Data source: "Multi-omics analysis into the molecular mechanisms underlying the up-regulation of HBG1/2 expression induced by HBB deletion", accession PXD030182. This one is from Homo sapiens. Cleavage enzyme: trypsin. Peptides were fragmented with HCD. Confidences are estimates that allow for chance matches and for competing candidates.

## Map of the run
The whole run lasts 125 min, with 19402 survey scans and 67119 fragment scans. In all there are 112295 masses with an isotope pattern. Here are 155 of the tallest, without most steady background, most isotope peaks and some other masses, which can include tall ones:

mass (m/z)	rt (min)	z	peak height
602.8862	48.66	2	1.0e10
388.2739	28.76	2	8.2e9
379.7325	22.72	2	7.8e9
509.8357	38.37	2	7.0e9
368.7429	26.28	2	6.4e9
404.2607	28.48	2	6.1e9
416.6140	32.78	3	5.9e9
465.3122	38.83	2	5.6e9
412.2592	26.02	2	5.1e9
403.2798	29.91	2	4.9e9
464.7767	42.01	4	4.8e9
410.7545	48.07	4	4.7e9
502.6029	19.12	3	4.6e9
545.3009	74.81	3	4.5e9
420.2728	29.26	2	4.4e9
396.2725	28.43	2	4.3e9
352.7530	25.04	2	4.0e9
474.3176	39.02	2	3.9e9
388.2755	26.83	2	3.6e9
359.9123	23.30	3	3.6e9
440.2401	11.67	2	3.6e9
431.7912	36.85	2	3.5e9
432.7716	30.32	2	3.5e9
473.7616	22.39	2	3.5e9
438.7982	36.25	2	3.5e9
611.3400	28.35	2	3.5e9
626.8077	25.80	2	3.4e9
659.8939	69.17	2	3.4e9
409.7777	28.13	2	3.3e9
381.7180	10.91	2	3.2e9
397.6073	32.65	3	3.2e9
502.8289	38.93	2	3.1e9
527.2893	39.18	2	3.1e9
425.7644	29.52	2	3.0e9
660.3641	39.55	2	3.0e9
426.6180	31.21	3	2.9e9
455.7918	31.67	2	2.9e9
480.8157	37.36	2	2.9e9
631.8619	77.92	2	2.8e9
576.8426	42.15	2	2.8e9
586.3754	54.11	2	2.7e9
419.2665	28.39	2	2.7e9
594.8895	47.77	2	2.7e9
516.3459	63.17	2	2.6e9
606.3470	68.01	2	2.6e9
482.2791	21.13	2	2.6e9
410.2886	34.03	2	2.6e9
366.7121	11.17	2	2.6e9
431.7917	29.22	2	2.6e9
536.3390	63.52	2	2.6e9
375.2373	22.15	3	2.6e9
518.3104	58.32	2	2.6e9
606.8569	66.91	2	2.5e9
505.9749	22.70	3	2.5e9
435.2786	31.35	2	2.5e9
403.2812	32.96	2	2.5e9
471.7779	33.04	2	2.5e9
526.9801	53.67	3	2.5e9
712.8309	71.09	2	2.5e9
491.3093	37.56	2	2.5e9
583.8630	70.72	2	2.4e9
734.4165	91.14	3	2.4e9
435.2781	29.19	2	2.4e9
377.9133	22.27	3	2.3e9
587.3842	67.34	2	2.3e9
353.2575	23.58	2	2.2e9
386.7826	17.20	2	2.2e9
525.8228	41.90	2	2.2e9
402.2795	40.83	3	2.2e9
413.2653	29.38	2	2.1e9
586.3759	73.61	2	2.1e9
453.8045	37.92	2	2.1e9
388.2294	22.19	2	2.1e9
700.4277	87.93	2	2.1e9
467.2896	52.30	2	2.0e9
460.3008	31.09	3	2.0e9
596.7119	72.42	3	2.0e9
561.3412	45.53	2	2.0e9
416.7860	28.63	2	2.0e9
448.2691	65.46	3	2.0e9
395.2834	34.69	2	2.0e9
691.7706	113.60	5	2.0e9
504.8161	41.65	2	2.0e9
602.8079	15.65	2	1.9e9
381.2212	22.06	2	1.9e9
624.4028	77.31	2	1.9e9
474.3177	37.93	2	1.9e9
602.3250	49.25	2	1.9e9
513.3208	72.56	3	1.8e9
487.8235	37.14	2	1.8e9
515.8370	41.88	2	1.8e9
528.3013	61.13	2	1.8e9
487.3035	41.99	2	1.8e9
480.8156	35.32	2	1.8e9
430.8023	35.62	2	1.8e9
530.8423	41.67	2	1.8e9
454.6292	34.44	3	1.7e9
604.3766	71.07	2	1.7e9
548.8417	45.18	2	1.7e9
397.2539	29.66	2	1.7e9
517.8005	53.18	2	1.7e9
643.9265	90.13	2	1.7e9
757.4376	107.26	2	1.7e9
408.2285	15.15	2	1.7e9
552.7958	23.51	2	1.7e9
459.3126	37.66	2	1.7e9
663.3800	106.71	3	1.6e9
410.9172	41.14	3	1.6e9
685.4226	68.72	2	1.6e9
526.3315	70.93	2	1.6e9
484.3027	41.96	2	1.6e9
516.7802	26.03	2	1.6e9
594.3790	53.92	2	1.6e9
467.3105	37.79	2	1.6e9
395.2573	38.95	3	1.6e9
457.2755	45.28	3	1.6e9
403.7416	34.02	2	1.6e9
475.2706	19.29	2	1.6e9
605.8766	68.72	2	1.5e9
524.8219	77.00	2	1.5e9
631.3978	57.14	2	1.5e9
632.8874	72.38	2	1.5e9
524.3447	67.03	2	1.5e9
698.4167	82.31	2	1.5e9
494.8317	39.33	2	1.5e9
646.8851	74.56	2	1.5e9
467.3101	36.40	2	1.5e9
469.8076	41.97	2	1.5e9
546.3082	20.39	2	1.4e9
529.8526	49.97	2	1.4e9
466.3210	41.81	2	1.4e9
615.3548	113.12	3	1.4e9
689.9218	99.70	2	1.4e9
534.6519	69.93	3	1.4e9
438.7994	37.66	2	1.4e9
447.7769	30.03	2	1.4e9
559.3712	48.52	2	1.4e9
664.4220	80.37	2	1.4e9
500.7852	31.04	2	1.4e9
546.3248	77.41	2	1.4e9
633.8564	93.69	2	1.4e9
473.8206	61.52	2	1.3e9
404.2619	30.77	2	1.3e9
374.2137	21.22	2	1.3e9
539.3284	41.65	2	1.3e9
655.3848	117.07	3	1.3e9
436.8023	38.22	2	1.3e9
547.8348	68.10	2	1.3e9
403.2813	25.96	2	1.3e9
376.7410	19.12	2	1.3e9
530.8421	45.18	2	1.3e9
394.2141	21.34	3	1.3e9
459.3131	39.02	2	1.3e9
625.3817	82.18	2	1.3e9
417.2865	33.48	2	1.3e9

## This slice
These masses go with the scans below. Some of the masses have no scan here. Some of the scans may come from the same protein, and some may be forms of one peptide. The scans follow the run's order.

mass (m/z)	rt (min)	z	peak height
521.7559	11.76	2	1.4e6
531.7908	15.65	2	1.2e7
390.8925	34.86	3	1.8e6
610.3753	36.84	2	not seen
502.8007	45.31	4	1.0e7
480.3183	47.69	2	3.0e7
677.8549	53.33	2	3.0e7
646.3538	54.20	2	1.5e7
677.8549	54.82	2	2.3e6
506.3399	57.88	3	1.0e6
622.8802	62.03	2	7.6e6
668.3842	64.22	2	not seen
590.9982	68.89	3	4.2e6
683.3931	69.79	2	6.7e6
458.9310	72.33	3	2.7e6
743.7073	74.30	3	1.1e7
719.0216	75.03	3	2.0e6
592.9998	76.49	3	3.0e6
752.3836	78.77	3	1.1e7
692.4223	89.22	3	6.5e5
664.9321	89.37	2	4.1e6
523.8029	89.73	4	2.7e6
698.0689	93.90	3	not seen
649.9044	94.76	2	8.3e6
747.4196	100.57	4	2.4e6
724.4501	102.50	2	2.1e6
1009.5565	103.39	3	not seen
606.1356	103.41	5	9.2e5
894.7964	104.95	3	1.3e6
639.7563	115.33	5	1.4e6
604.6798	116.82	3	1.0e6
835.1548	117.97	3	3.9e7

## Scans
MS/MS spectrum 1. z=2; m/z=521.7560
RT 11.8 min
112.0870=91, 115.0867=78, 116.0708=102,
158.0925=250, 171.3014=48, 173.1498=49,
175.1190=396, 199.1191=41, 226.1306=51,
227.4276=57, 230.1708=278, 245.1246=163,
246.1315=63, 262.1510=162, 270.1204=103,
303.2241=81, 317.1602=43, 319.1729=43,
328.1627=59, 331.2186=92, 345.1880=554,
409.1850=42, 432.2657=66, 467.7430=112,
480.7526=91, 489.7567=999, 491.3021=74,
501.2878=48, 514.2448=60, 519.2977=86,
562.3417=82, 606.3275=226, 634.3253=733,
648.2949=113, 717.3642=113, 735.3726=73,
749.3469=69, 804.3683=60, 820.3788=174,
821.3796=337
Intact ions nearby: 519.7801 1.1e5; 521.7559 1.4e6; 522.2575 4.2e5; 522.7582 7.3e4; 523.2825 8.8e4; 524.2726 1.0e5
Assignments: 112.0870 is R-17 immonium, 158.0925 is y1-17, 175.1190 is y1, 230.1708 is cleaved tag, 245.1246 is y2-17, 262.1510 is y2, 303.2241 is a1, 331.2186 is b1, 345.1880 is y3-64, 409.1850 is y3, 432.2657 is b2, 489.7567 is p-64^2, 491.3021 is a3, 501.2878 is b3-18, 519.2977 is b3, 606.3275 is a4, 634.3253 is b4, 648.2949 is y6-64, 717.3642 is b5-64
Call: (tmt)-TTSDM(ox)SR (0.99)
Source protein: RNA-binding protein NOB1 (NOB1, Q9ULX3)

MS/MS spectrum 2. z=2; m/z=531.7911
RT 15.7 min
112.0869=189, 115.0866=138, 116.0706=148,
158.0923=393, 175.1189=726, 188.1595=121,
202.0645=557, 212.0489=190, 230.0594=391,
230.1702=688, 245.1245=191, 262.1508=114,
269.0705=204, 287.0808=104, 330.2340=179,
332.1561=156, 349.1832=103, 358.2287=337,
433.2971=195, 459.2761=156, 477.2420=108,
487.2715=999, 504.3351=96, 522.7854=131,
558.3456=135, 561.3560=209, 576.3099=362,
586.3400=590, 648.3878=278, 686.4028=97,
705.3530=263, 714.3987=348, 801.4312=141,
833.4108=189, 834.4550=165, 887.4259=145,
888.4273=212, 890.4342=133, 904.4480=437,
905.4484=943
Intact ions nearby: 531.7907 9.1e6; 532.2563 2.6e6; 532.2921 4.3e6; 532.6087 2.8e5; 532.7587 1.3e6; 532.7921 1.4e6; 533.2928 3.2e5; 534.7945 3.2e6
Assignments: 112.0869 is R-17 immonium, 158.0923 is y1-17, 175.1189 is y1, 230.1702 is cleaved tag, 245.1245 is y2-17, 262.1508 is y2, 330.2340 is a1, 332.1561 is y3-17, 349.1832 is y3, 358.2287 is b1, 459.2761 is a2, 477.2420 is y4, 487.2715 is b2, 522.7854 is p-18^2, 558.3456 is a3, 576.3099 is y5, 586.3400 is b3, 686.4028 is a4, 705.3530 is y6, 714.3987 is b4, 801.4312 is b5
Call: (tmt)-QEVQSSR (0.99)
Source protein: Heterogeneous nuclear ribonucleoproteins A2/B1 (HNRNPA2B1, P22626)

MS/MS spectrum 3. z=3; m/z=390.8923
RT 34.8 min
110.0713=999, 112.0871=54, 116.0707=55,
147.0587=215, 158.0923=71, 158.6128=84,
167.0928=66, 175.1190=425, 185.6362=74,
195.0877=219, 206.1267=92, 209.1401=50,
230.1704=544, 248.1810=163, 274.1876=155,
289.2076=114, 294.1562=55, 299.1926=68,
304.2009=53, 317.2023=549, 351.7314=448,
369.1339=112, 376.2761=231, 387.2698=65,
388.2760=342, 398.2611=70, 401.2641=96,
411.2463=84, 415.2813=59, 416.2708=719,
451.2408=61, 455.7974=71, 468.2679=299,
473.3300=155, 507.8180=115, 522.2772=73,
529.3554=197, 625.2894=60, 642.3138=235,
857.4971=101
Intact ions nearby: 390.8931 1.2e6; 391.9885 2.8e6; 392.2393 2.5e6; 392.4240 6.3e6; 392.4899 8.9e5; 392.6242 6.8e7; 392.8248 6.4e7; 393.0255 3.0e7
Assignments: 110.0713 is H immonium, 112.0871 is R-17 immonium, 158.0923 is y1-17, 167.0928 is GH-28 internal, 175.1190 is y1, 195.0877 is GH internal, 206.1267 is y3^2, 230.1704 is cleaved tag, 274.1876 is y2, 289.2076 is a1, 294.1562 is GHV internal, 317.2023 is b1, 369.1339 is C[+71.0371]GH internal, 388.2760 is a2, 398.2611 is b2-18, 411.2463 is y3, 416.2708 is b2, 451.2408 is y4-17, 468.2679 is y4, 529.3554 is b3, 625.2894 is y5-17, 642.3138 is y5
Call: [+229.1629]-SVLC[+71.0371]GHVR (0.90)
Source protein: WD repeat-containing protein 81 (WDR81, Q562E7)

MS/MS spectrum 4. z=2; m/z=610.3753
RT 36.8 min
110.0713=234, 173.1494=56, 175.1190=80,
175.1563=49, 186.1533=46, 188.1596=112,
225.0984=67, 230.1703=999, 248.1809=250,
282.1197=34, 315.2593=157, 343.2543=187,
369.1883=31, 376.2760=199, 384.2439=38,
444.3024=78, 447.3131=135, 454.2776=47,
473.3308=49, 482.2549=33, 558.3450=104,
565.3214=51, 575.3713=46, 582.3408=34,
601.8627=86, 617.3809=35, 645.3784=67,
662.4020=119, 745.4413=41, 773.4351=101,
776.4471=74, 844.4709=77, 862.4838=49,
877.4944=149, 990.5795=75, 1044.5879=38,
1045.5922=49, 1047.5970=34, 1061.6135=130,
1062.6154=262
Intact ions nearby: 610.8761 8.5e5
Assignments: 230.1703 is cleaved tag, 315.2593 is a1, 343.2543 is b1, 376.2760 is y1, 444.3024 is b2, 447.3131 is y2, 558.3450 is b3, 575.3713 is y3, 601.8627 is p-17^2, 617.3809 is a4, 645.3784 is b4, 662.4020 is y4, 745.4413 is a5, 773.4351 is b5, 776.4471 is y5, 844.4709 is b6, 877.4944 is y6
Call: (tmt)-LTNSQAK(tmt) (0.99)
Source protein: WD repeat-containing protein 81 (WDR81, Q562E7)

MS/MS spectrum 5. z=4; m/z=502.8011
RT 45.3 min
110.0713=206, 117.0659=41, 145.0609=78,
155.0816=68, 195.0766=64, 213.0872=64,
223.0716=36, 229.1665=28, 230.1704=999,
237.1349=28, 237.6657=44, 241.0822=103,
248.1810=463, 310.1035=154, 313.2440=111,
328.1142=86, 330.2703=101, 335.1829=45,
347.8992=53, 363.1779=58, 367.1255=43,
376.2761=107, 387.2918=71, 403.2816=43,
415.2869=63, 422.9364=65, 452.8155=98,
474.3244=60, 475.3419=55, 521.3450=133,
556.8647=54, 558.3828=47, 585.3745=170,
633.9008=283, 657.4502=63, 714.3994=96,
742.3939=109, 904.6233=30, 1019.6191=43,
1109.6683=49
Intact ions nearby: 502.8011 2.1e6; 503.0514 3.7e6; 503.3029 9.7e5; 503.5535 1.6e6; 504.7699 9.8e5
Assignments: 110.0713 is H immonium, 230.1704 is cleaved tag, 376.2761 is y1, 475.3419 is y2, 558.3828 is y3, 657.4502 is y4, 1019.6191 is y8
Call: (tmt)-EESGK(tmt)PGAHVT(-h2o)VK(tmt) (0.40) / anything else (0.60)
Source protein: Heterogeneous nuclear ribonucleoproteins A2/B1 (HNRNPA2B1, P22626), if the peptide is right

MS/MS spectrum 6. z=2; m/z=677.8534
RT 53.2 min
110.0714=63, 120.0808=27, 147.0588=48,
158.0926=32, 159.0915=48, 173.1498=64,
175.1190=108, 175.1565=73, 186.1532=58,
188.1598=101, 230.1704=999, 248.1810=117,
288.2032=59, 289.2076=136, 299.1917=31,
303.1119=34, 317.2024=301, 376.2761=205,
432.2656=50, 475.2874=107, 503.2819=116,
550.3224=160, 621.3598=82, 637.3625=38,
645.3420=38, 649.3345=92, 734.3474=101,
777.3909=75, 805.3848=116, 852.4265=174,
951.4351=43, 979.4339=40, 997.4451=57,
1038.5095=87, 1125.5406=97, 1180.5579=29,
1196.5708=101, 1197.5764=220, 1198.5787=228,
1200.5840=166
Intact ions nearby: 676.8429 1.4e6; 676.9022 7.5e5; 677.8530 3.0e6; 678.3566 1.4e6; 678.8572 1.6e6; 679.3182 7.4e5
Assignments: 159.0915 is W immonium, 230.1704 is cleaved tag, 289.2076 is a1, 303.1119 is C[+71.0371]GA internal, 317.2024 is b1, 376.2761 is y1, 475.2874 is a2, 503.2819 is b2, 550.3224 is y2, 621.3598 is y3, 649.3345 is a3, 734.3474 is b4, 777.3909 is a5, 805.3848 is b5, 852.4265 is y5, 951.4351 is a6, 979.4339 is b6, 1038.5095 is y6
Call: [+229.1629]-SWC[+71.0371]GAC[+71.0371]K[+229.1629] (0.90)
Source protein: Thioredoxin domain-containing protein 12 (TXNDC12, O95881)

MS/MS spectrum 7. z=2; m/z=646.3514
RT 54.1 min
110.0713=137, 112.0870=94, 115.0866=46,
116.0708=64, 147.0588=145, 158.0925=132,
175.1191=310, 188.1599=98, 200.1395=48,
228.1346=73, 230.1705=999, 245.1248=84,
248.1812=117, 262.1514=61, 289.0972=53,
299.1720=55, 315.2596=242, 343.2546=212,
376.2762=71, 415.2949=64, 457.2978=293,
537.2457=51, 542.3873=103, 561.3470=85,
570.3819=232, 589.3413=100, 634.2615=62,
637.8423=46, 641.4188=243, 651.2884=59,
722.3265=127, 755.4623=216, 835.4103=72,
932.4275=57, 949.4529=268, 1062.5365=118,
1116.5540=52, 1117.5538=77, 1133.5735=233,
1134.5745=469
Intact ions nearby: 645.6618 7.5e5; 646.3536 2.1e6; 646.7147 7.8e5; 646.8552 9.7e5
Assignments: 112.0870 is R-17 immonium, 158.0925 is y1-17, 175.1191 is y1, 200.1395 is NL-28 internal, 228.1346 is NL internal, 230.1705 is cleaved tag, 245.1248 is y2-17, 262.1514 is y2, 289.0972 is NC[+71.0371] internal, 299.1720 is NLA internal, 315.2596 is a1, 343.2546 is b1, 457.2978 is b2, 537.2457 is y4, 542.3873 is a3, 570.3819 is b3, 634.2615 is y5-17, 637.8423 is p-17^2, 641.4188 is b4, 651.2884 is y5, 722.3265 is y6, 755.4623 is b5, 835.4103 is y7, 932.4275 is y8-17, 949.4529 is y8
Call: [+229.1629]-INLANC[+71.0371]TSR (0.90)
Source protein: Anillin (ANLN, Q9NQW6)

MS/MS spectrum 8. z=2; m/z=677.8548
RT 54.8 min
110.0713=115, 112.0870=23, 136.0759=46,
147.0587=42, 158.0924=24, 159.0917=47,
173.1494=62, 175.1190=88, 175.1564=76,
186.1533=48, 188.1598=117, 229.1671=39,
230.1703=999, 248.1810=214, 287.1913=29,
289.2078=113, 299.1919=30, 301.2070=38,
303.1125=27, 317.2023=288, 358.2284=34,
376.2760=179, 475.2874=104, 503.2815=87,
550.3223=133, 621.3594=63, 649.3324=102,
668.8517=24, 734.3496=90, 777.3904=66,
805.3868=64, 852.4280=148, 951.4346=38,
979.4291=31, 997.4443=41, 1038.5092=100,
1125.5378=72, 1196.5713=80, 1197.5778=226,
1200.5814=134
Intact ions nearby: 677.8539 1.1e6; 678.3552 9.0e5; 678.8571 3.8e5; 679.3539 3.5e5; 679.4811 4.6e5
Same precursor as scan 6, but 2 min later. Shared peaks include that scan's b4, b5, b6, y1, y2, y3, y5 and y6.
Assignments: 159.0917 is W immonium, 230.1703 is cleaved tag, 289.2078 is a1, 303.1125 is C[+71.0371]GA internal, 317.2023 is b1, 376.2760 is y1, 475.2874 is a2, 503.2815 is b2, 550.3223 is y2, 621.3594 is y3, 649.3324 is a3, 668.8517 is p-18^2, 734.3496 is b4, 777.3904 is a5, 805.3868 is b5, 852.4280 is y5, 951.4346 is a6, 979.4291 is b6, 1038.5092 is y6
Call: [+229.1629]-SWC[+71.0371]GAC[+71.0371]K[+229.1629] (0.90)
Source protein: Thioredoxin domain-containing protein 12 (TXNDC12, O95881)

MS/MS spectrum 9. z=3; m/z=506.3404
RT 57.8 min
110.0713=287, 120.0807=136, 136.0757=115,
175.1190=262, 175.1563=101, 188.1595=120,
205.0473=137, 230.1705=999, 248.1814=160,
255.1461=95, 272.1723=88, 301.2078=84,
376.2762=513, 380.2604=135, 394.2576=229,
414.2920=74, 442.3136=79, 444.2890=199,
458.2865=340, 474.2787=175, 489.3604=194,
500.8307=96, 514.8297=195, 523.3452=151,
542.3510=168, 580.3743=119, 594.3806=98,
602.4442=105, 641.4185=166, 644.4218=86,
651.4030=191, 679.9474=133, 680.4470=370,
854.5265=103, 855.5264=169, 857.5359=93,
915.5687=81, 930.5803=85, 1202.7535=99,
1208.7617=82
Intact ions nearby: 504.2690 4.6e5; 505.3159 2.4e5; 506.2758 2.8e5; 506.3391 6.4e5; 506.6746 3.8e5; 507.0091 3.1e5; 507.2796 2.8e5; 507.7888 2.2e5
Assignments: 230.1705 is cleaved tag, 376.2762 is y1, 394.2576 is b3^2, 458.2865 is b4^2, 489.3604 is y2, 514.8297 is b5^2, 602.4442 is y3, 915.5687 is b4, 930.5803 is y6
Call: (tmt)-K(tmt)AEQLIK(tmt) (0.70) / (tmt)-K(tmt)NVDLLK(tmt) (0.25)
Different peptides fit this precursor.
Source protein: Amyloid protein-binding protein 2 (APPBP2, Q92624), if the peptide is right

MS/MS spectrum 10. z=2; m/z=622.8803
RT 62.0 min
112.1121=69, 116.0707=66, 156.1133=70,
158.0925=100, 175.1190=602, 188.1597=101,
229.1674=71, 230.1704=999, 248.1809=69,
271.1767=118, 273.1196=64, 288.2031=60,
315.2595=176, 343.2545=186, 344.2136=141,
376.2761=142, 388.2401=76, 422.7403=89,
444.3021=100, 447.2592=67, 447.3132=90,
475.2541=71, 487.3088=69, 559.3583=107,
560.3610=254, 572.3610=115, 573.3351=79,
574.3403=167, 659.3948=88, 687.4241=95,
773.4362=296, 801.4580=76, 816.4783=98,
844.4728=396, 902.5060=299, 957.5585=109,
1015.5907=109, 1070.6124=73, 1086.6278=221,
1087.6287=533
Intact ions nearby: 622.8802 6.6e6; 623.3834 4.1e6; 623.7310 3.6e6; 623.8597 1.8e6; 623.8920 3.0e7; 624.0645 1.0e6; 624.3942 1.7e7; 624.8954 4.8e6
Assignments: 158.0925 is y1-17, 175.1190 is y1, 230.1704 is cleaved tag, 271.1767 is y2-17, 273.1196 is SNA internal, 288.2031 is y2, 315.2595 is a1, 343.2545 is b1, 444.3021 is b2, 572.3610 is b3, 659.3948 is b4, 773.4362 is b5, 801.4580 is y7, 816.4783 is a6, 844.4728 is b6, 902.5060 is y8, 957.5585 is b7
Call: (tmt)-ITQSNAILR (0.99)
Source protein: Glutathione S-transferase Mu 3 (GSTM3, P21266) (or a close relative)

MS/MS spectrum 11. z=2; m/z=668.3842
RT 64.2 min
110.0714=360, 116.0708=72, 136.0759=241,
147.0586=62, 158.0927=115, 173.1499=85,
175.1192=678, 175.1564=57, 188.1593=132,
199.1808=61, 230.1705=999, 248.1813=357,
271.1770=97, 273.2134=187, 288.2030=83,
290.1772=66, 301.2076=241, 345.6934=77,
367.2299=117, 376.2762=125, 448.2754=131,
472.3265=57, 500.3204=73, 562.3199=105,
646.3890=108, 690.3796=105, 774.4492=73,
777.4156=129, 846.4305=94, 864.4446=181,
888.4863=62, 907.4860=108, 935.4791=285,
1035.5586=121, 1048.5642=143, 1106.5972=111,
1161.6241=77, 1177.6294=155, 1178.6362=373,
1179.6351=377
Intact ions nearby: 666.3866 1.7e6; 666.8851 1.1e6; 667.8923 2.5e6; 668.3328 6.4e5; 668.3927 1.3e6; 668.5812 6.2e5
Assignments: 158.0927 is y1-17, 175.1192 is y1, 230.1705 is cleaved tag, 271.1770 is y2-17, 273.2134 is a1, 288.2030 is y2, 301.2076 is b1, 448.2754 is b2, 472.3265 is y4, 562.3199 is b3, 646.3890 is y6, 690.3796 is b4, 774.4492 is y7, 777.4156 is b5, 846.4305 is b6-18, 864.4446 is b6, 888.4863 is y8, 907.4860 is a7, 935.4791 is b7, 1035.5586 is y9, 1048.5642 is b8
Call: (tmt)-AFNQSSALIR (0.99)
Source protein: Zinc finger protein 397 (ZNF397, Q8NF99)

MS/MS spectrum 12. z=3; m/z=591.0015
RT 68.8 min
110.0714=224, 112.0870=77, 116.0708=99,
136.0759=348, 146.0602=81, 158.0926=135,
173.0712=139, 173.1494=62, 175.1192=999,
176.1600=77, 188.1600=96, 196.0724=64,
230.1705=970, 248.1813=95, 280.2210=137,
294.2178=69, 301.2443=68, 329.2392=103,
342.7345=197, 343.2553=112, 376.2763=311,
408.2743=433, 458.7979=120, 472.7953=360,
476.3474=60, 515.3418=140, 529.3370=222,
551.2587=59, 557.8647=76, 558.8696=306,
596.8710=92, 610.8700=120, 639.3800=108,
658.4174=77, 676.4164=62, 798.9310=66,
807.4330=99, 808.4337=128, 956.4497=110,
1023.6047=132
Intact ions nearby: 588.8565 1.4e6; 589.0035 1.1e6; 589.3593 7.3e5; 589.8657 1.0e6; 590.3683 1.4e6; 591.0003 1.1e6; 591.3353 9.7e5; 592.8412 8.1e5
Assignments: 112.0870 is R-17 immonium, 136.0759 is Y immonium, 158.0926 is y1-17, 175.1192 is y1, 230.1705 is cleaved tag, 294.2178 is b1^2, 408.2743 is b3^2, 472.7953 is b4^2, 529.3370 is b5^2, 551.2587 is y4, 610.8700 is b6^2, 639.3800 is b7^2, 798.9310 is b9^2, 956.4497 is y7
Call: (tmt)-K(tmt)LDELYGTW(diox)R (0.85) / anything else (0.15)
Source protein: Large ribosomal subunit protein uL4 (RPL4, P36578)

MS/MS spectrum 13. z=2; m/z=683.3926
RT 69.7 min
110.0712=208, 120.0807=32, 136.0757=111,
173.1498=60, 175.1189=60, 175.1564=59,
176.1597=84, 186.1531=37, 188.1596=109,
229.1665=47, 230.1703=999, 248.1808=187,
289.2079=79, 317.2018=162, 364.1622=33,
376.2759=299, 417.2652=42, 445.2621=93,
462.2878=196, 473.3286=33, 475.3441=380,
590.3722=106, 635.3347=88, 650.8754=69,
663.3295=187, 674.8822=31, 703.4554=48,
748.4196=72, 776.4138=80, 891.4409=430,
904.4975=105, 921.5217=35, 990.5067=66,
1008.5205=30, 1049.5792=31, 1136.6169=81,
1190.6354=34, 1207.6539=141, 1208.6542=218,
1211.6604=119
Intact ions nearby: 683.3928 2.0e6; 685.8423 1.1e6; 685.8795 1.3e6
Assignments: 230.1703 is cleaved tag, 289.2079 is a1, 317.2018 is b1, 376.2759 is y1, 417.2652 is a2, 445.2621 is b2, 475.3441 is y2, 590.3722 is y3, 635.3347 is a3, 663.3295 is b3, 674.8822 is p-17^2, 703.4554 is y4, 748.4196 is a4, 776.4138 is b4, 891.4409 is b5, 904.4975 is y5-17, 921.5217 is y5, 990.5067 is b6, 1049.5792 is y6
Call: (tmt)-SQW(diox)LDVK(tmt) (0.90)
Source protein: Glutathione S-transferase Mu 3 (GSTM3, P21266)

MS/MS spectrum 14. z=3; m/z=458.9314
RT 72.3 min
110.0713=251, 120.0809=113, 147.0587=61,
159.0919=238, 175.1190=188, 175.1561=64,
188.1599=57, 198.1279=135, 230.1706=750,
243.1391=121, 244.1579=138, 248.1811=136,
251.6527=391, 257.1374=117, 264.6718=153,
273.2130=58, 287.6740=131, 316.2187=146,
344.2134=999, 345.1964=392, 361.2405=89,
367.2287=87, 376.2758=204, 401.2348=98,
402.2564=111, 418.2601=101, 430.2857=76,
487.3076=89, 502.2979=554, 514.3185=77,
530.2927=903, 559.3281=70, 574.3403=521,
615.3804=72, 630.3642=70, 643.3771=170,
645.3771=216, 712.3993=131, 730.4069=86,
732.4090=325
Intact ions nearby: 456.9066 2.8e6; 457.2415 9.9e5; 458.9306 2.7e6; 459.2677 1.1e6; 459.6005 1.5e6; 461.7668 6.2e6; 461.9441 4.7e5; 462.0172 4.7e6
Assignments: 159.0919 is W immonium, 230.1706 is cleaved tag, 287.6740 is y3^2, 316.2187 is a1, 344.2134 is b1, 376.2758 is y1, 502.2979 is a2, 530.2927 is b2, 574.3403 is y3, 615.3804 is a3, 643.3771 is b3, 645.3771 is y4, 712.3993 is b4-18, 730.4069 is b4, 732.4090 is y5
Call: (tmt)-NWLSADT(-h2o)K(tmt) (0.50) / (tmt)-NWLSAD(-h2o)TK(tmt) (0.35)
The peaks do not settle the modification site.
Source protein: Anillin (ANLN, Q9NQW6)

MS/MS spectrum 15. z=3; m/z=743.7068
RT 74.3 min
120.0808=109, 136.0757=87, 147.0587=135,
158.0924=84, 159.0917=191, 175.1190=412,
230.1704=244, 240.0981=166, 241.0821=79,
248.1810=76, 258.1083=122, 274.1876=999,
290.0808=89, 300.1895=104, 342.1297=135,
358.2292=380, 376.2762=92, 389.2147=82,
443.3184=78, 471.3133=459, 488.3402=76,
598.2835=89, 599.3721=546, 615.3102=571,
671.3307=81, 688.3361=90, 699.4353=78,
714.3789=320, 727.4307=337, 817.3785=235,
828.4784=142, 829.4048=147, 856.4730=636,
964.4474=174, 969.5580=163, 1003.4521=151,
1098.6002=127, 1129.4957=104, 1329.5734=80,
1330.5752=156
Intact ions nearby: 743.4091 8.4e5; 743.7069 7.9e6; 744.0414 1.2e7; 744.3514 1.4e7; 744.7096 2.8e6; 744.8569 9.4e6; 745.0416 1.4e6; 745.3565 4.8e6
Assignments: 158.0924 is y1-17, 175.1190 is y1, 230.1704 is cleaved tag, 240.0981 is QE-18 internal, 258.1083 is QE internal, 274.1876 is y2, 290.0808 is C[+71.0371]D internal, 342.1297 is PED internal, 358.2292 is b1, 389.2147 is y3, 443.3184 is a2, 471.3133 is b2, 598.2835 is y5-17, 599.3721 is b3, 615.3102 is y5, 699.4353 is a4, 714.3789 is y6, 727.4307 is b4, 828.4784 is a5, 829.4048 is y7, 856.4730 is b5, 969.5580 is b6, 1003.4521 is y8, 1098.6002 is b7
Call: [+229.1629]-QIQQELEQC[+71.0371]DVPEDVR (0.90)
Source protein: RNA-binding protein NOB1 (NOB1, Q9ULX3)
Likely also present: (tmt)-EAEEEFWYR (2+), giving 671.3307 is y4, 688.3361 is b4, 817.3785 is b5, 964.4474 is b6, 1129.4957 is y8

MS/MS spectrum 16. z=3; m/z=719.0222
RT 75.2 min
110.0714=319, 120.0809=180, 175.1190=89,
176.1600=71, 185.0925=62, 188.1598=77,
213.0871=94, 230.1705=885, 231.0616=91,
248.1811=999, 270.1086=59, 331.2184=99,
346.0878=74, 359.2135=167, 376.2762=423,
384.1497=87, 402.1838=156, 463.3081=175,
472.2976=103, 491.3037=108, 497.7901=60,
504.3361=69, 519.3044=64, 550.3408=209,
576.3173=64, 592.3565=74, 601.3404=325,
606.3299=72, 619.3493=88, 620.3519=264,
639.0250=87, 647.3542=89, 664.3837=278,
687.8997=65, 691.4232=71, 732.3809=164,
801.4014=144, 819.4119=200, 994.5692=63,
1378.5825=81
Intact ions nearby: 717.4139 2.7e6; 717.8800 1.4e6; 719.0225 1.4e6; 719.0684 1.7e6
Assignments: 230.1705 is cleaved tag, 331.2184 is a1, 346.0878 is DDD internal, 359.2135 is b1, 376.2762 is y1, 463.3081 is y2, 472.2976 is b2, 550.3408 is y3, 601.3404 is b3, 647.3542 is y4-17, 664.3837 is y4, 732.3809 is b4, 801.4014 is b5-18, 819.4119 is b5, 1378.5825 is b10
Call: (tmt)-EIEMSVDDDDINSSK(tmt) (0.99)
Source protein: Anillin (ANLN, Q9NQW6)

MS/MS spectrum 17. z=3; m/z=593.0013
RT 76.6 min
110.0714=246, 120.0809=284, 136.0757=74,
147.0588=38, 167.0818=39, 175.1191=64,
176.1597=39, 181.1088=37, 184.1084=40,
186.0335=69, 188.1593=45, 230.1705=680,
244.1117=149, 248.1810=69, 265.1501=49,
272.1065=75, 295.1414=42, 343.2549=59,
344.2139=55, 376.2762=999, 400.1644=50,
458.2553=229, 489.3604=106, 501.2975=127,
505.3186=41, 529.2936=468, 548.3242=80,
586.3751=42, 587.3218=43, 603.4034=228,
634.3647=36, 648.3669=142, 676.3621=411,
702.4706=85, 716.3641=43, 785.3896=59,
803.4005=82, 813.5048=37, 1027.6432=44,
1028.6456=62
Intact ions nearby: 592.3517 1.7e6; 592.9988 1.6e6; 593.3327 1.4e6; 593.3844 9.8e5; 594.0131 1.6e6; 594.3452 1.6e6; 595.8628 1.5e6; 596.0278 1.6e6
Assignments: 120.0809 is F immonium, 230.1705 is cleaved tag, 244.1117 is PC[+71.0371]-28 internal, 272.1065 is PC[+71.0371] internal, 344.2139 is b1, 376.2762 is y1, 400.1644 is PC[+71.0371]Q internal, 458.2553 is b2, 489.3604 is y2, 501.2975 is a3, 529.2936 is b3, 586.3751 is y3-17, 587.3218 is p-17^3, 603.4034 is y3, 648.3669 is a4, 676.3621 is b4, 702.4706 is y4, 813.5048 is y5-17
Call: [+229.1629]-NNAFPC[+71.0371]QVNIK[+229.1629] (0.90)
Source protein: Anillin (ANLN, Q9NQW6)

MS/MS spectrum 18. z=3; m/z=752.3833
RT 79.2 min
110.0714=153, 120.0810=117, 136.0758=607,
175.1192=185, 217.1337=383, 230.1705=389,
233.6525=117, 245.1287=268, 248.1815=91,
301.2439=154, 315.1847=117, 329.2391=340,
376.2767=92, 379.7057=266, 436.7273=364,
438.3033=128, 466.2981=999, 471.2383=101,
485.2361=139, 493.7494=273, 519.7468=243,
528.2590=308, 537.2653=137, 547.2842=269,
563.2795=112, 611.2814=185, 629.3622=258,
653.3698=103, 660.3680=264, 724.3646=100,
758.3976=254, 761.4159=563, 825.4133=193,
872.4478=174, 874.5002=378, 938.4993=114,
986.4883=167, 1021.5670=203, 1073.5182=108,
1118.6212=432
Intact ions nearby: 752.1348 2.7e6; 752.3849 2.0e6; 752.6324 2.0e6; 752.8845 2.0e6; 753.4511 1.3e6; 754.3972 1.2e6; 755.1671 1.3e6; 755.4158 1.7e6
Assignments: 110.0714 is H immonium, 120.0810 is F immonium, 136.0758 is Y immonium, 175.1192 is y1, 217.1337 is PF-28 internal, 230.1705 is cleaved tag, 233.6525 is b2^2, 245.1287 is PF internal, 301.2439 is a1, 315.1847 is b3^2, 329.2391 is b1, 379.7057 is b4^2, 436.7273 is b5^2, 438.3033 is a2, 466.2981 is b2, 485.2361 is b6-17^2, 493.7494 is b6^2, 528.2590 is b7-18^2, 537.2653 is b7^2, 547.2842 is y5-64, 611.2814 is y5, 629.3622 is b3, 660.3680 is y6-64, 724.3646 is y6, 758.3976 is b4, 761.4159 is y7-64, 825.4133 is y7, 872.4478 is b5, 874.5002 is y8-64, 938.4993 is y8, 986.4883 is b6, 1021.5670 is y9-64, 1073.5182 is b7, 1118.6212 is y10-64
Call: (tmt)-VHYENNSPFLTITSM(ox)TR (0.99)
Source protein: Dolichyl-diphosphooligosaccharide--protein glycosyltransferase subunit 1 (RPN1, P04843)

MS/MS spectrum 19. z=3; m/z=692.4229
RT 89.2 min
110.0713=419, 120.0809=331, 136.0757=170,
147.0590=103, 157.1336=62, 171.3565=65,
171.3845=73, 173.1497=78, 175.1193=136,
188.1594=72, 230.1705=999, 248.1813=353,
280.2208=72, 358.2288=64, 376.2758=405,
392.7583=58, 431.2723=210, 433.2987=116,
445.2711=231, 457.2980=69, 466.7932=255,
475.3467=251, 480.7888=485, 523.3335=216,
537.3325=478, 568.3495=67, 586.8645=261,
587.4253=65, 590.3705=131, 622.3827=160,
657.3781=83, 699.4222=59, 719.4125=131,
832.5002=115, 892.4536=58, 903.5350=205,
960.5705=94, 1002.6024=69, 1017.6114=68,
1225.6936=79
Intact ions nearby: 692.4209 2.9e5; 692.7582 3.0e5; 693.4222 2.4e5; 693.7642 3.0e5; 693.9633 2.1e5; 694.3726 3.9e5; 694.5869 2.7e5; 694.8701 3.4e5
Assignments: 230.1705 is cleaved tag, 376.2758 is y1, 445.2711 is b3^2, 475.3467 is y2, 480.7888 is b4^2, 537.3325 is b5^2, 586.8645 is b6^2, 587.4253 is b1, 590.3705 is y3, 622.3827 is b7^2, 719.4125 is y4, 832.5002 is y5, 903.5350 is y6, 960.5705 is b4, 1002.6024 is y7
Call: [+229.1629]-K[+229.1629]QC[+71.0371]ALVALEDVK[+229.1629] (0.90)
Source protein: 6-phosphofructo-2-kinase/fructose-2,6-bisphosphatase 2 (PFKFB2, O60825)

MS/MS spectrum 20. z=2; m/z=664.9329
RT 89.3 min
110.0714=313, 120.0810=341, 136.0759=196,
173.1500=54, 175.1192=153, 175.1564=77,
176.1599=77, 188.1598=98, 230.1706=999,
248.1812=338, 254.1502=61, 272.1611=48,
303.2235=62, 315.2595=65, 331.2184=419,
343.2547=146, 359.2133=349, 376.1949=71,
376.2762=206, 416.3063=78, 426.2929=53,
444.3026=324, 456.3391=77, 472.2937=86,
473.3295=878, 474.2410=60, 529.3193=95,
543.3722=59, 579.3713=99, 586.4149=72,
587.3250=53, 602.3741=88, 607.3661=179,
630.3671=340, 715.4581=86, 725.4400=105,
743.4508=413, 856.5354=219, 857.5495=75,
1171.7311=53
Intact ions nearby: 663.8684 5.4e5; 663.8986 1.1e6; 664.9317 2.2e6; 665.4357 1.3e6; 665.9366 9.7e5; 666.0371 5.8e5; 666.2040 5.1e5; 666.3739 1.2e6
Assignments: 230.1706 is cleaved tag, 254.1502 is LGT-18 internal, 272.1611 is LGT internal, 331.2184 is a1, 359.2133 is b1, 376.2762 is y1, 444.3026 is a2, 472.2937 is b2, 473.3295 is y2, 529.3193 is b3, 586.4149 is y3, 602.3741 is a4, 630.3671 is b4, 715.4581 is a5, 725.4400 is b5-18, 743.4508 is b5, 856.5354 is b6
Call: (tmt)-ELGTLIPK(tmt) (0.99)
Source protein: Transcription factor E3 (TFE3, P19532) (or a close relative)

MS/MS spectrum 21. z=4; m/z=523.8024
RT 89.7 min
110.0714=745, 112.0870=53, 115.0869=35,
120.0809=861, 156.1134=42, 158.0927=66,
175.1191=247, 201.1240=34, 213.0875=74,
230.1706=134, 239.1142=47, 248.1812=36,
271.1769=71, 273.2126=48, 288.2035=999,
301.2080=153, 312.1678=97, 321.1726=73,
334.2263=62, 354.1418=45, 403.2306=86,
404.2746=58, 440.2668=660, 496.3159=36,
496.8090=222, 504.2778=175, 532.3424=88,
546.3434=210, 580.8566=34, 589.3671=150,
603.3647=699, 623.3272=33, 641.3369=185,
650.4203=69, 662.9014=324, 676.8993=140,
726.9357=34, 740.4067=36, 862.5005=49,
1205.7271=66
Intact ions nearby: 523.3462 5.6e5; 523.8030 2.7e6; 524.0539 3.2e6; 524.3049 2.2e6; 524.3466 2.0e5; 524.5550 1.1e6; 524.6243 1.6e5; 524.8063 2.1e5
Assignments: 110.0714 is H immonium, 112.0870 is R-17 immonium, 120.0809 is F immonium, 158.0927 is y1-17, 175.1191 is y1, 213.0875 is PD internal, 230.1706 is cleaved tag, 239.1142 is HT internal, 271.1769 is y2-17, 273.2126 is a1, 288.2035 is y2, 301.2080 is b1, 312.1678 is y5-18^2, 321.1726 is y5^2, 334.2263 is b4^2, 354.1418 is HTN(deam) internal, 403.2306 is y3, 440.2668 is b6^2, 496.8090 is b7^2, 504.2778 is y4, 546.3434 is b8^2, 603.3647 is b9^2, 623.3272 is y5-18, 641.3369 is y5, 650.4203 is b4-17, 676.8993 is b10^2, 740.4067 is y6, 862.5005 is b6-17, 1205.7271 is b9
Call: (tmt)-APIRPDIVNFVHTN(deam)LR (0.99)
Source protein: Large ribosomal subunit protein uL4 (RPL4, P36578)

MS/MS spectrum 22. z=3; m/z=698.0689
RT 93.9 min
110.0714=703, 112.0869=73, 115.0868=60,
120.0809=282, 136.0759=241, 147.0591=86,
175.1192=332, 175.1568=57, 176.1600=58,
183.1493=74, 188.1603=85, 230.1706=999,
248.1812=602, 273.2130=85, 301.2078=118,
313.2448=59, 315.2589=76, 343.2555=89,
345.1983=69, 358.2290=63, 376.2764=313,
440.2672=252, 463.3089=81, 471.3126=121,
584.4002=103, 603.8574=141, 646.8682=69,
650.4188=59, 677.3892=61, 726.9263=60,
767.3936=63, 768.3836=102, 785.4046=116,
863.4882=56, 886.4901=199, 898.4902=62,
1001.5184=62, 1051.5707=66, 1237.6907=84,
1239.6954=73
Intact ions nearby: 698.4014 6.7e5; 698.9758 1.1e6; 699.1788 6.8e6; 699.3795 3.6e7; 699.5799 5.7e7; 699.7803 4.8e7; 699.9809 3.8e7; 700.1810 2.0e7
Same neutral mass as scan 21, in a different charge state, but 4 min later. A modification may sit on another residue here, which would move the fragments between the two sites. The peaks in common include that scan's b1, b6^2 and y1.
Assignments: 110.0714 is H immonium, 112.0869 is R-17 immonium, 120.0809 is F immonium, 175.1192 is y1, 230.1706 is cleaved tag, 273.2130 is a1, 301.2078 is b1, 440.2672 is b6^2, 603.8574 is b9^2, 650.4188 is b4-17, 677.3892 is b10^2, 726.9263 is b11^2, 886.4901 is y7, 1001.5184 is y8
Call: (tmt)-APIRPDIVN(deam)FVHTNLR (0.90)
Source protein: Large ribosomal subunit protein uL4 (RPL4, P36578)

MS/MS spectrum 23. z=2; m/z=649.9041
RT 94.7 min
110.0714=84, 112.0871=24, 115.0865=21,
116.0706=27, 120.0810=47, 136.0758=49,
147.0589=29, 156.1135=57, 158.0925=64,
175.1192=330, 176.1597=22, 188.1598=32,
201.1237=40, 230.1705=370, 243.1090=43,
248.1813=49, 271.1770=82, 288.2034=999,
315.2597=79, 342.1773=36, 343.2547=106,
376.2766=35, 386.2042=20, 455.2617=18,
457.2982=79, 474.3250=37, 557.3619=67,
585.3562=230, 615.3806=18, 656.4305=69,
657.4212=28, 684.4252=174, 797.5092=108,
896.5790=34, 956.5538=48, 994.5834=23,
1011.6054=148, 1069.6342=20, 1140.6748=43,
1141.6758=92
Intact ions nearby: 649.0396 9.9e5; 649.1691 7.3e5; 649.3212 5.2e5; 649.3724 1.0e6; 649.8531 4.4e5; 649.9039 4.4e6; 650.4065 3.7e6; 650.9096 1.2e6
Assignments: 112.0871 is R-17 immonium, 158.0925 is y1-17, 175.1192 is y1, 230.1705 is cleaved tag, 243.1090 is NQ internal, 271.1770 is y2-17, 288.2034 is y2, 315.2597 is a1, 342.1773 is NQV internal, 343.2547 is b1, 386.2042 is y3-17, 455.2617 is NQVL internal, 457.2982 is b2, 557.3619 is a3, 585.3562 is b3, 615.3806 is y5, 656.4305 is a4, 684.4252 is b4, 797.5092 is b5, 896.5790 is b6, 956.5538 is y8, 994.5834 is b7-17, 1011.6054 is b7
Call: (tmt)-LNQVLVDIR (0.99)
Source protein: Anillin (ANLN, Q9NQW6)

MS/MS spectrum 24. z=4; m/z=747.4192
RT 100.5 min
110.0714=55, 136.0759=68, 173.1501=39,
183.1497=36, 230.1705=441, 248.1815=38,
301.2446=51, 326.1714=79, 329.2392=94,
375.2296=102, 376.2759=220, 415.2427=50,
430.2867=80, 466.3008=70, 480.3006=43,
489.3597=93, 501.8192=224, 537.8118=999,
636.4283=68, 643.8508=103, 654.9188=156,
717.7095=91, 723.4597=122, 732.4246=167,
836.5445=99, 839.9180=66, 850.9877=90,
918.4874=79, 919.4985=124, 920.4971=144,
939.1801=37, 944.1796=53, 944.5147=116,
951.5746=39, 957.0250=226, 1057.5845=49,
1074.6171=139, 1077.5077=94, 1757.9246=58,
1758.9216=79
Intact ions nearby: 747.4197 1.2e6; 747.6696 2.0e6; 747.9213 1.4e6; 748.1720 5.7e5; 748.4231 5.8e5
Assignments: 136.0759 is Y immonium, 230.1705 is cleaved tag, 301.2446 is a1, 326.1714 is PLD internal, 329.2392 is b1, 375.2296 is b4^2, 376.2759 is y1, 415.2427 is b5-17^2, 430.2867 is b2, 480.3006 is b6^2, 489.3597 is y2, 537.8118 is b7^2, 636.4283 is y3, 643.8508 is b9^2, 654.9188 is y7^2, 717.7095 is b14^3, 723.4597 is y4, 732.4246 is b4-17, 836.5445 is y5, 839.9180 is b12^2, 850.9877 is y10^2, 951.5746 is y6, 957.0250 is y12^2, 1057.5845 is b7-17, 1074.6171 is b7
Call: (tmt)-VTYRPLDPDNYDK(tmt)DLSFIK(tmt) (0.99)
Source protein: 6-phosphofructo-2-kinase/fructose-2,6-bisphosphatase 2 (PFKFB2, O60825)

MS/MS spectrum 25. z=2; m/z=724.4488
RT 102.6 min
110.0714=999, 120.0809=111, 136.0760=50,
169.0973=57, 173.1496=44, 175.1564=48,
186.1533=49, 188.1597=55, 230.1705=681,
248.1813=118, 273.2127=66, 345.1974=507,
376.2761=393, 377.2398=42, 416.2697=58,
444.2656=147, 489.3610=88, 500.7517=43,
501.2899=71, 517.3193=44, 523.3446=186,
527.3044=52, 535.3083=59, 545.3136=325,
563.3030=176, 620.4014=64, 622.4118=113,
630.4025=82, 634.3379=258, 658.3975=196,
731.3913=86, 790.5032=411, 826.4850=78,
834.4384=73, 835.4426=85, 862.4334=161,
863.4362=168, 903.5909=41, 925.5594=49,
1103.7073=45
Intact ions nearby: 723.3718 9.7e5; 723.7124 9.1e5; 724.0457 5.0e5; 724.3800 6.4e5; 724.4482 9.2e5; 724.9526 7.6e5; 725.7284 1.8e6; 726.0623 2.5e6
Assignments: 120.0809 is F immonium, 169.0973 is PA internal, 230.1705 is cleaved tag, 345.1974 is b1, 376.2761 is y1, 416.2697 is a2, 444.2656 is b2, 517.3193 is a3, 523.3446 is y2, 527.3044 is b3-18, 545.3136 is b3, 622.4118 is y3, 630.4025 is a4, 658.3975 is b4, 790.5032 is y5, 826.4850 is b6, 903.5909 is y6, 925.5594 is b7, 1103.7073 is y8
Call: (tmt)-N(deam)VTLPAVFK(tmt) (0.99)
Source protein: Large ribosomal subunit protein uL4 (RPL4, P36578)

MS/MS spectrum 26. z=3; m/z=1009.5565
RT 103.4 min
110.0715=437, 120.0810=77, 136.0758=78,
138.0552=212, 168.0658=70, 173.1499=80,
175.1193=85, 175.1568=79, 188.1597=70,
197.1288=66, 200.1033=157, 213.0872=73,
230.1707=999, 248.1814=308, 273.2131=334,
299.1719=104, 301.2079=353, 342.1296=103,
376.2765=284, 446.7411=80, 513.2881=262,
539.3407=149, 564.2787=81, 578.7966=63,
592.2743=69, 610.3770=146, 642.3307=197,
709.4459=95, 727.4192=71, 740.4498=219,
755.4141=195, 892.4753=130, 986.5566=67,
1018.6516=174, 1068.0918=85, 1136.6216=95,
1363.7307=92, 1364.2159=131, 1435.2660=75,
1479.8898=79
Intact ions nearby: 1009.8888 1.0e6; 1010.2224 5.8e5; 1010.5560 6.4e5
Assignments: 110.0715 is H immonium, 120.0810 is F immonium, 136.0758 is Y immonium, 197.1288 is PV internal, 213.0872 is PD internal, 230.1707 is cleaved tag, 273.2131 is a1, 301.2079 is b1, 342.1296 is PDE internal, 376.2765 is y1, 446.7411 is b6^2, 513.2881 is b3, 539.3407 is y2, 578.7966 is b8^2, 592.2743 is PDELH internal, 610.3770 is y3, 642.3307 is b4, 709.4459 is y4, 727.4192 is a5, 740.4498 is y11^2, 755.4141 is b5, 892.4753 is b6, 986.5566 is y15^2, 1018.6516 is y7, 1068.0918 is y16^2, 1136.6216 is y17^2, 1363.7307 is y21^2, 1479.8898 is y11
Call: (tmt)-APDELHYTYLDTFGRPVIVAYK(tmt) (0.99)
Source protein: Dolichyl-diphosphooligosaccharide--protein glycosyltransferase subunit 1 (RPN1, P04843)

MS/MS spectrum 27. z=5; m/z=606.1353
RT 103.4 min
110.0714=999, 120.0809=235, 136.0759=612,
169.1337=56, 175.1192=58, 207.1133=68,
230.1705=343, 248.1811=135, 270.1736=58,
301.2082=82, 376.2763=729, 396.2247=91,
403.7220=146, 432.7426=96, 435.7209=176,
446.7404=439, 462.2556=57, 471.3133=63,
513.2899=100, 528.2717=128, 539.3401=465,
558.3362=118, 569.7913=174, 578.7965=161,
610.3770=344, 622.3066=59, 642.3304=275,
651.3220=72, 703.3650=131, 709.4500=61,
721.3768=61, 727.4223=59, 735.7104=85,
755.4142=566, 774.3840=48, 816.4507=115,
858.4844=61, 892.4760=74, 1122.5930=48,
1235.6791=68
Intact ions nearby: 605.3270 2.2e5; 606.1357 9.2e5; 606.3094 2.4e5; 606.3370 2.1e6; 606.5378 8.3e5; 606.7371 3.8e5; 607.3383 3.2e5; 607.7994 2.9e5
Same neutral mass as scan 26, at another charge and at about the same time. Recurring here: scan 26's b5, b6, b6^2, b8^2, y1, y2, y3 and y4.
Assignments: 110.0714 is H immonium, 120.0809 is F immonium, 136.0759 is Y immonium, 230.1705 is cleaved tag, 270.1736 is y2^2, 301.2082 is b1, 376.2763 is y1, 446.7404 is b6^2, 513.2899 is b3, 528.2717 is b7^2, 539.3401 is y2, 569.7913 is b8-18^2, 578.7965 is b8^2, 610.3770 is y3, 642.3304 is b4, 651.3220 is b9-18^2, 709.4500 is y4, 727.4223 is a5, 735.7104 is b17^3, 755.4142 is b5, 774.3840 is b11^2, 892.4760 is b6
Call: (tmt)-APDELHYTYLDTFGRPVIVAYK(tmt) (0.99)
Source protein: Dolichyl-diphosphooligosaccharide--protein glycosyltransferase subunit 1 (RPN1, P04843)

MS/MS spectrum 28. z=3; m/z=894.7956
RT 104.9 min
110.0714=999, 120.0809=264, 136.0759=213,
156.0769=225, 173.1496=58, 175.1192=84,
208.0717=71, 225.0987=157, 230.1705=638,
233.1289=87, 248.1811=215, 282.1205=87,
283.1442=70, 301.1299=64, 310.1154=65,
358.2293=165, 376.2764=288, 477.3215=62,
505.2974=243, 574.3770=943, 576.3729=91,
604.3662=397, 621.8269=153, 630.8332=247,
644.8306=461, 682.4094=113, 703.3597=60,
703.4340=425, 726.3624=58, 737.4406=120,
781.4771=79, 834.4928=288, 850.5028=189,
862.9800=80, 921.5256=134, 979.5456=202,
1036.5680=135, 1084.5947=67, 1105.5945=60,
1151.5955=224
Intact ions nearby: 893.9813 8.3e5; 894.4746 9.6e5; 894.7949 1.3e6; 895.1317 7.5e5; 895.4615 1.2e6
Assignments: 110.0714 is H immonium, 120.0809 is F immonium, 136.0759 is Y immonium, 230.1705 is cleaved tag, 301.1299 is HY internal, 310.1154 is GN(deam)H internal, 358.2293 is b1, 376.2764 is y1, 477.3215 is y2, 505.2974 is b2, 574.3770 is y3, 576.3729 is a3, 604.3662 is b3, 644.8306 is b9^2, 703.4340 is b4, 726.3624 is b10^2, 737.4406 is y4, 834.4928 is y5, 850.5028 is b5, 921.5256 is y6, 979.5456 is b6, 1036.5680 is b7, 1084.5947 is y7, 1151.5955 is b8
Call: (tmt)-QFVVFEGN(deam)HYFYSPYPTK(tmt) (0.99)
Source protein: Dolichyl-diphosphooligosaccharide--protein glycosyltransferase subunit 1 (RPN1, P04843)

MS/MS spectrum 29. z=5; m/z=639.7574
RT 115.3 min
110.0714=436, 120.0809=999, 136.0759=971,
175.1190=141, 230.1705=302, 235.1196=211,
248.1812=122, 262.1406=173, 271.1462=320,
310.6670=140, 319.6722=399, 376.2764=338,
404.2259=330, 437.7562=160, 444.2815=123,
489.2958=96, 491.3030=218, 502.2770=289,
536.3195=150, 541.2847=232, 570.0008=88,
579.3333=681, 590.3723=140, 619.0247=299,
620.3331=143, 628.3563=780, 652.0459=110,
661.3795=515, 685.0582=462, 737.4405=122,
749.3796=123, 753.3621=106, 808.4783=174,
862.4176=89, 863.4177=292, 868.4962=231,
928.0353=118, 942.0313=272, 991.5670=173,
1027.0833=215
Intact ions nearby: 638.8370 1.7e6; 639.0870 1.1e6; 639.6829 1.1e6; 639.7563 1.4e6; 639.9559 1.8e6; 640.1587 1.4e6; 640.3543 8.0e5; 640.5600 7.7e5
Assignments: 110.0714 is H immonium, 120.0809 is F immonium, 136.0759 is Y immonium, 175.1190 is y1, 230.1705 is cleaved tag, 235.1196 is PH internal, 262.1406 is y4-18^2, 271.1462 is y4^2, 310.6670 is y5-18^2, 319.6722 is y5^2, 404.2259 is y3, 437.7562 is b4^2, 444.2815 is b6^3, 536.3195 is b8^3, 541.2847 is y4, 579.3333 is b9^3, 620.3331 is y5-18, 628.3563 is b10^3, 661.3795 is b11^3, 685.0582 is b12^3, 753.3621 is y6, 868.4962 is b9^2, 942.0313 is b10^2, 991.5670 is b11^2, 1027.0833 is b12^2
Call: (tmt)-K(tmt)GDDVK(tmt)FEEFVAYLIDPHTQR (0.99)
Source protein: Carbohydrate sulfotransferase 11 (CHST11, Q9NPF2)

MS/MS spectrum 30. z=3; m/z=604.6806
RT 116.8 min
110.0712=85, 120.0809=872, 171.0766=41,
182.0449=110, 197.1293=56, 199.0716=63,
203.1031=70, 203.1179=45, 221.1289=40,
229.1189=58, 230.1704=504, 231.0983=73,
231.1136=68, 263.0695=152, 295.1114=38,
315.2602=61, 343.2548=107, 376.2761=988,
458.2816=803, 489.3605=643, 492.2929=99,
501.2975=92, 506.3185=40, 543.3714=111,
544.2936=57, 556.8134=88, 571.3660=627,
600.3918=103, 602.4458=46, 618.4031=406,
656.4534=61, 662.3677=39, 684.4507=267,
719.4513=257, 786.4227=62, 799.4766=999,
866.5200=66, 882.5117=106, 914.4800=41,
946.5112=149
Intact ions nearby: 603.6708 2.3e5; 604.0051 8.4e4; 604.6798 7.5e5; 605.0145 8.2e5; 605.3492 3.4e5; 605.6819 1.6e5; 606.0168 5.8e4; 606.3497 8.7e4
Assignments: 120.0809 is F immonium, 203.1031 is TE-28 internal, 229.1189 is DI internal, 230.1704 is cleaved tag, 231.0983 is TE internal, 263.0695 is DM(ox) internal, 295.1114 is M(ox)F internal, 315.2602 is a1, 343.2548 is b1, 376.2761 is y1, 458.2816 is b2, 489.3605 is y2, 543.3714 is a3, 571.3660 is b3, 600.3918 is y3-18, 618.4031 is y3, 656.4534 is a4, 684.4507 is b4, 719.4513 is y4, 799.4766 is b5, 866.5200 is y5, 882.5117 is b6-64, 946.5112 is b6
Call: (tmt)-LDILDM(ox)FTEIK(tmt) (0.99)
Source protein: Adenylosuccinate synthetase isozyme 2 (ADSS2, P30520)

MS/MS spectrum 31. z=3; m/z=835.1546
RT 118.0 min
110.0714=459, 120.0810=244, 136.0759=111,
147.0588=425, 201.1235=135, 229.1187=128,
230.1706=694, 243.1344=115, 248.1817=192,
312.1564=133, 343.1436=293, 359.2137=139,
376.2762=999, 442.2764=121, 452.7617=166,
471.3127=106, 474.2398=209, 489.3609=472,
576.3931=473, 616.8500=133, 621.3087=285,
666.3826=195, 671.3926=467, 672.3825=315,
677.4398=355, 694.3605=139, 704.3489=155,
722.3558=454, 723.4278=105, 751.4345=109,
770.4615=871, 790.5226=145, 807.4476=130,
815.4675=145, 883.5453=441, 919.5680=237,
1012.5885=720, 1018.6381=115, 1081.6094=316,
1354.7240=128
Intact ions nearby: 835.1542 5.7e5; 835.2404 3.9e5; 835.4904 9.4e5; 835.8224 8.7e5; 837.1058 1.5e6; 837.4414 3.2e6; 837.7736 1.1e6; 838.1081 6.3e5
Assignments: 201.1235 is SL internal, 229.1187 is EV internal, 230.1706 is cleaved tag, 243.1344 is LE internal, 376.2762 is y1, 471.3127 is b2, 474.2398 is C[+71.0371]VSL internal, 489.3609 is y2, 576.3931 is y3, 671.3926 is b4, 677.4398 is y4, 770.4615 is b5, 790.5226 is y5, 883.5453 is b6, 919.5680 is y6, 1012.5885 is b7, 1018.6381 is y7, 1354.7240 is b10-18
Call: [+229.1629]-LQAEVLEC[+71.0371]VSLVELTSLK[+229.1629] (0.90)
Source protein: Adenine phosphoribosyltransferase (APRT, P07741)

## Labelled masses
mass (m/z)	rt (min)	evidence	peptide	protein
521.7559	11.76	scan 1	(tmt)-TTSDM(ox)SR	NOB1
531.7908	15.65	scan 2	(tmt)-QEVQSSR	HNRNPA2B1
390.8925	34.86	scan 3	[+229.1629]-SVLC[+71.0371]GHVR	WDR81
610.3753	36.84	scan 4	(tmt)-LTNSQAK(tmt)	WDR81
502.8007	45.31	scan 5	(tmt)-EESGK(tmt)PGAHVT(-h2o)VK(tmt) (only a guess)	HNRNPA2B1, if the peptide is right
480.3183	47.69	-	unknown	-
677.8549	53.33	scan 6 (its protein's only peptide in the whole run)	[+229.1629]-SWC[+71.0371]GAC[+71.0371]K[+229.1629]	TXNDC12 (rests on one peptide)
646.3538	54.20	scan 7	[+229.1629]-INLANC[+71.0371]TSR	ANLN
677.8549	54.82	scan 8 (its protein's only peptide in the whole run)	[+229.1629]-SWC[+71.0371]GAC[+71.0371]K[+229.1629]	TXNDC12 (rests on one peptide)
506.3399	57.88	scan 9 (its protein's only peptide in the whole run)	(tmt)-K(tmt)AEQLIK(tmt) (uncertain)	APPBP2, if the peptide is right (rests on one peptide)
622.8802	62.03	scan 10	(tmt)-ITQSNAILR	GSTM3 (or a close relative)
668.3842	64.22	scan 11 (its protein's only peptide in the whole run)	(tmt)-AFNQSSALIR	ZNF397 (rests on one peptide)
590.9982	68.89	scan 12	(tmt)-K(tmt)LDELYGTW(diox)R	RPL4
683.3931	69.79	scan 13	(tmt)-SQW(diox)LDVK(tmt)	GSTM3
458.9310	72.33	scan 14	(tmt)-NWLSADT(-h2o)K(tmt) (site uncertain)	ANLN
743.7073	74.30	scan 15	[+229.1629]-QIQQELEQC[+71.0371]DVPEDVR	NOB1
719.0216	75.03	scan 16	(tmt)-EIEMSVDDDDINSSK(tmt)	ANLN
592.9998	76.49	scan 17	[+229.1629]-NNAFPC[+71.0371]QVNIK[+229.1629]	ANLN
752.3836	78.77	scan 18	(tmt)-VHYENNSPFLTITSM(ox)TR	RPN1
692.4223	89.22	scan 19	[+229.1629]-K[+229.1629]QC[+71.0371]ALVALEDVK[+229.1629]	PFKFB2
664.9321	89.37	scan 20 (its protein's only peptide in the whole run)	(tmt)-ELGTLIPK(tmt)	TFE3 (or a close relative) (rests on one peptide)
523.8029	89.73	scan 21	(tmt)-APIRPDIVNFVHTN(deam)LR	RPL4
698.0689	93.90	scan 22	(tmt)-APIRPDIVN(deam)FVHTNLR	RPL4
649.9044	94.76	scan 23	(tmt)-LNQVLVDIR	ANLN
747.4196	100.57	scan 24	(tmt)-VTYRPLDPDNYDK(tmt)DLSFIK(tmt)	PFKFB2
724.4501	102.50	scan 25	(tmt)-N(deam)VTLPAVFK(tmt)	RPL4
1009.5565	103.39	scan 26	(tmt)-APDELHYTYLDTFGRPVIVAYK(tmt)	RPN1
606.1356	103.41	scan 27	(tmt)-APDELHYTYLDTFGRPVIVAYK(tmt)	RPN1
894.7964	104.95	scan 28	(tmt)-QFVVFEGN(deam)HYFYSPYPTK(tmt)	RPN1
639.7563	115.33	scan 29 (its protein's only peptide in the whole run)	(tmt)-K(tmt)GDDVK(tmt)FEEFVAYLIDPHTQR	CHST11 (rests on one peptide)
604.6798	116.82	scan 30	(tmt)-LDILDM(ox)FTEIK(tmt)	ADSS2
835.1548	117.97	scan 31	[+229.1629]-LQAEVLEC[+71.0371]VSLVELTSLK[+229.1629]	APRT

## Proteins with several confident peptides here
- Scans 1 and 15: 2 peptides of RNA-binding protein NOB1 (NOB1, Q9ULX3). These scans cover residues 216-231 and 276-282 of its 412 residues.
- Scans 3 and 4: 2 peptides of WD repeat-containing protein 81 (WDR81, Q562E7). These scans cover residues 253-259 and 461-468 of its 1941 residues.
- Scans 7, 14, 16, 17 and 23: 5 peptides of Anillin (ANLN, Q9NQW6). These scans cover residues 549-563, 707-717, 1032-1040, 1085-1092 and 1102-1110 of its 1124 residues.
- Scans 10 and 13: 2 peptides of Glutathione S-transferase Mu 3 (GSTM3, P21266). These scans cover residues 48-54 and 74-82 of its 225 residues. 1 of the peptides could also come from a close relative.
- Scans 12, 21, 22 and 25: 3 peptides of Large ribosomal subunit protein uL4 (RPL4, P36578). These scans cover residues 21-45 and 259-268 of its 427 residues.
- Scans 18, 26, 27 and 28: 3 peptides of Dolichyl-diphosphooligosaccharide--protein glycosyltransferase subunit 1 (RPN1, P04843). These scans cover residues 152-169, 216-232 and 392-413 of its 607 residues.
- Scans 19 and 24: 2 peptides of 6-phosphofructo-2-kinase/fructose-2,6-bisphosphatase 2 (PFKFB2, O60825). These scans cover residues 103-114 and 199-217 of its 505 residues.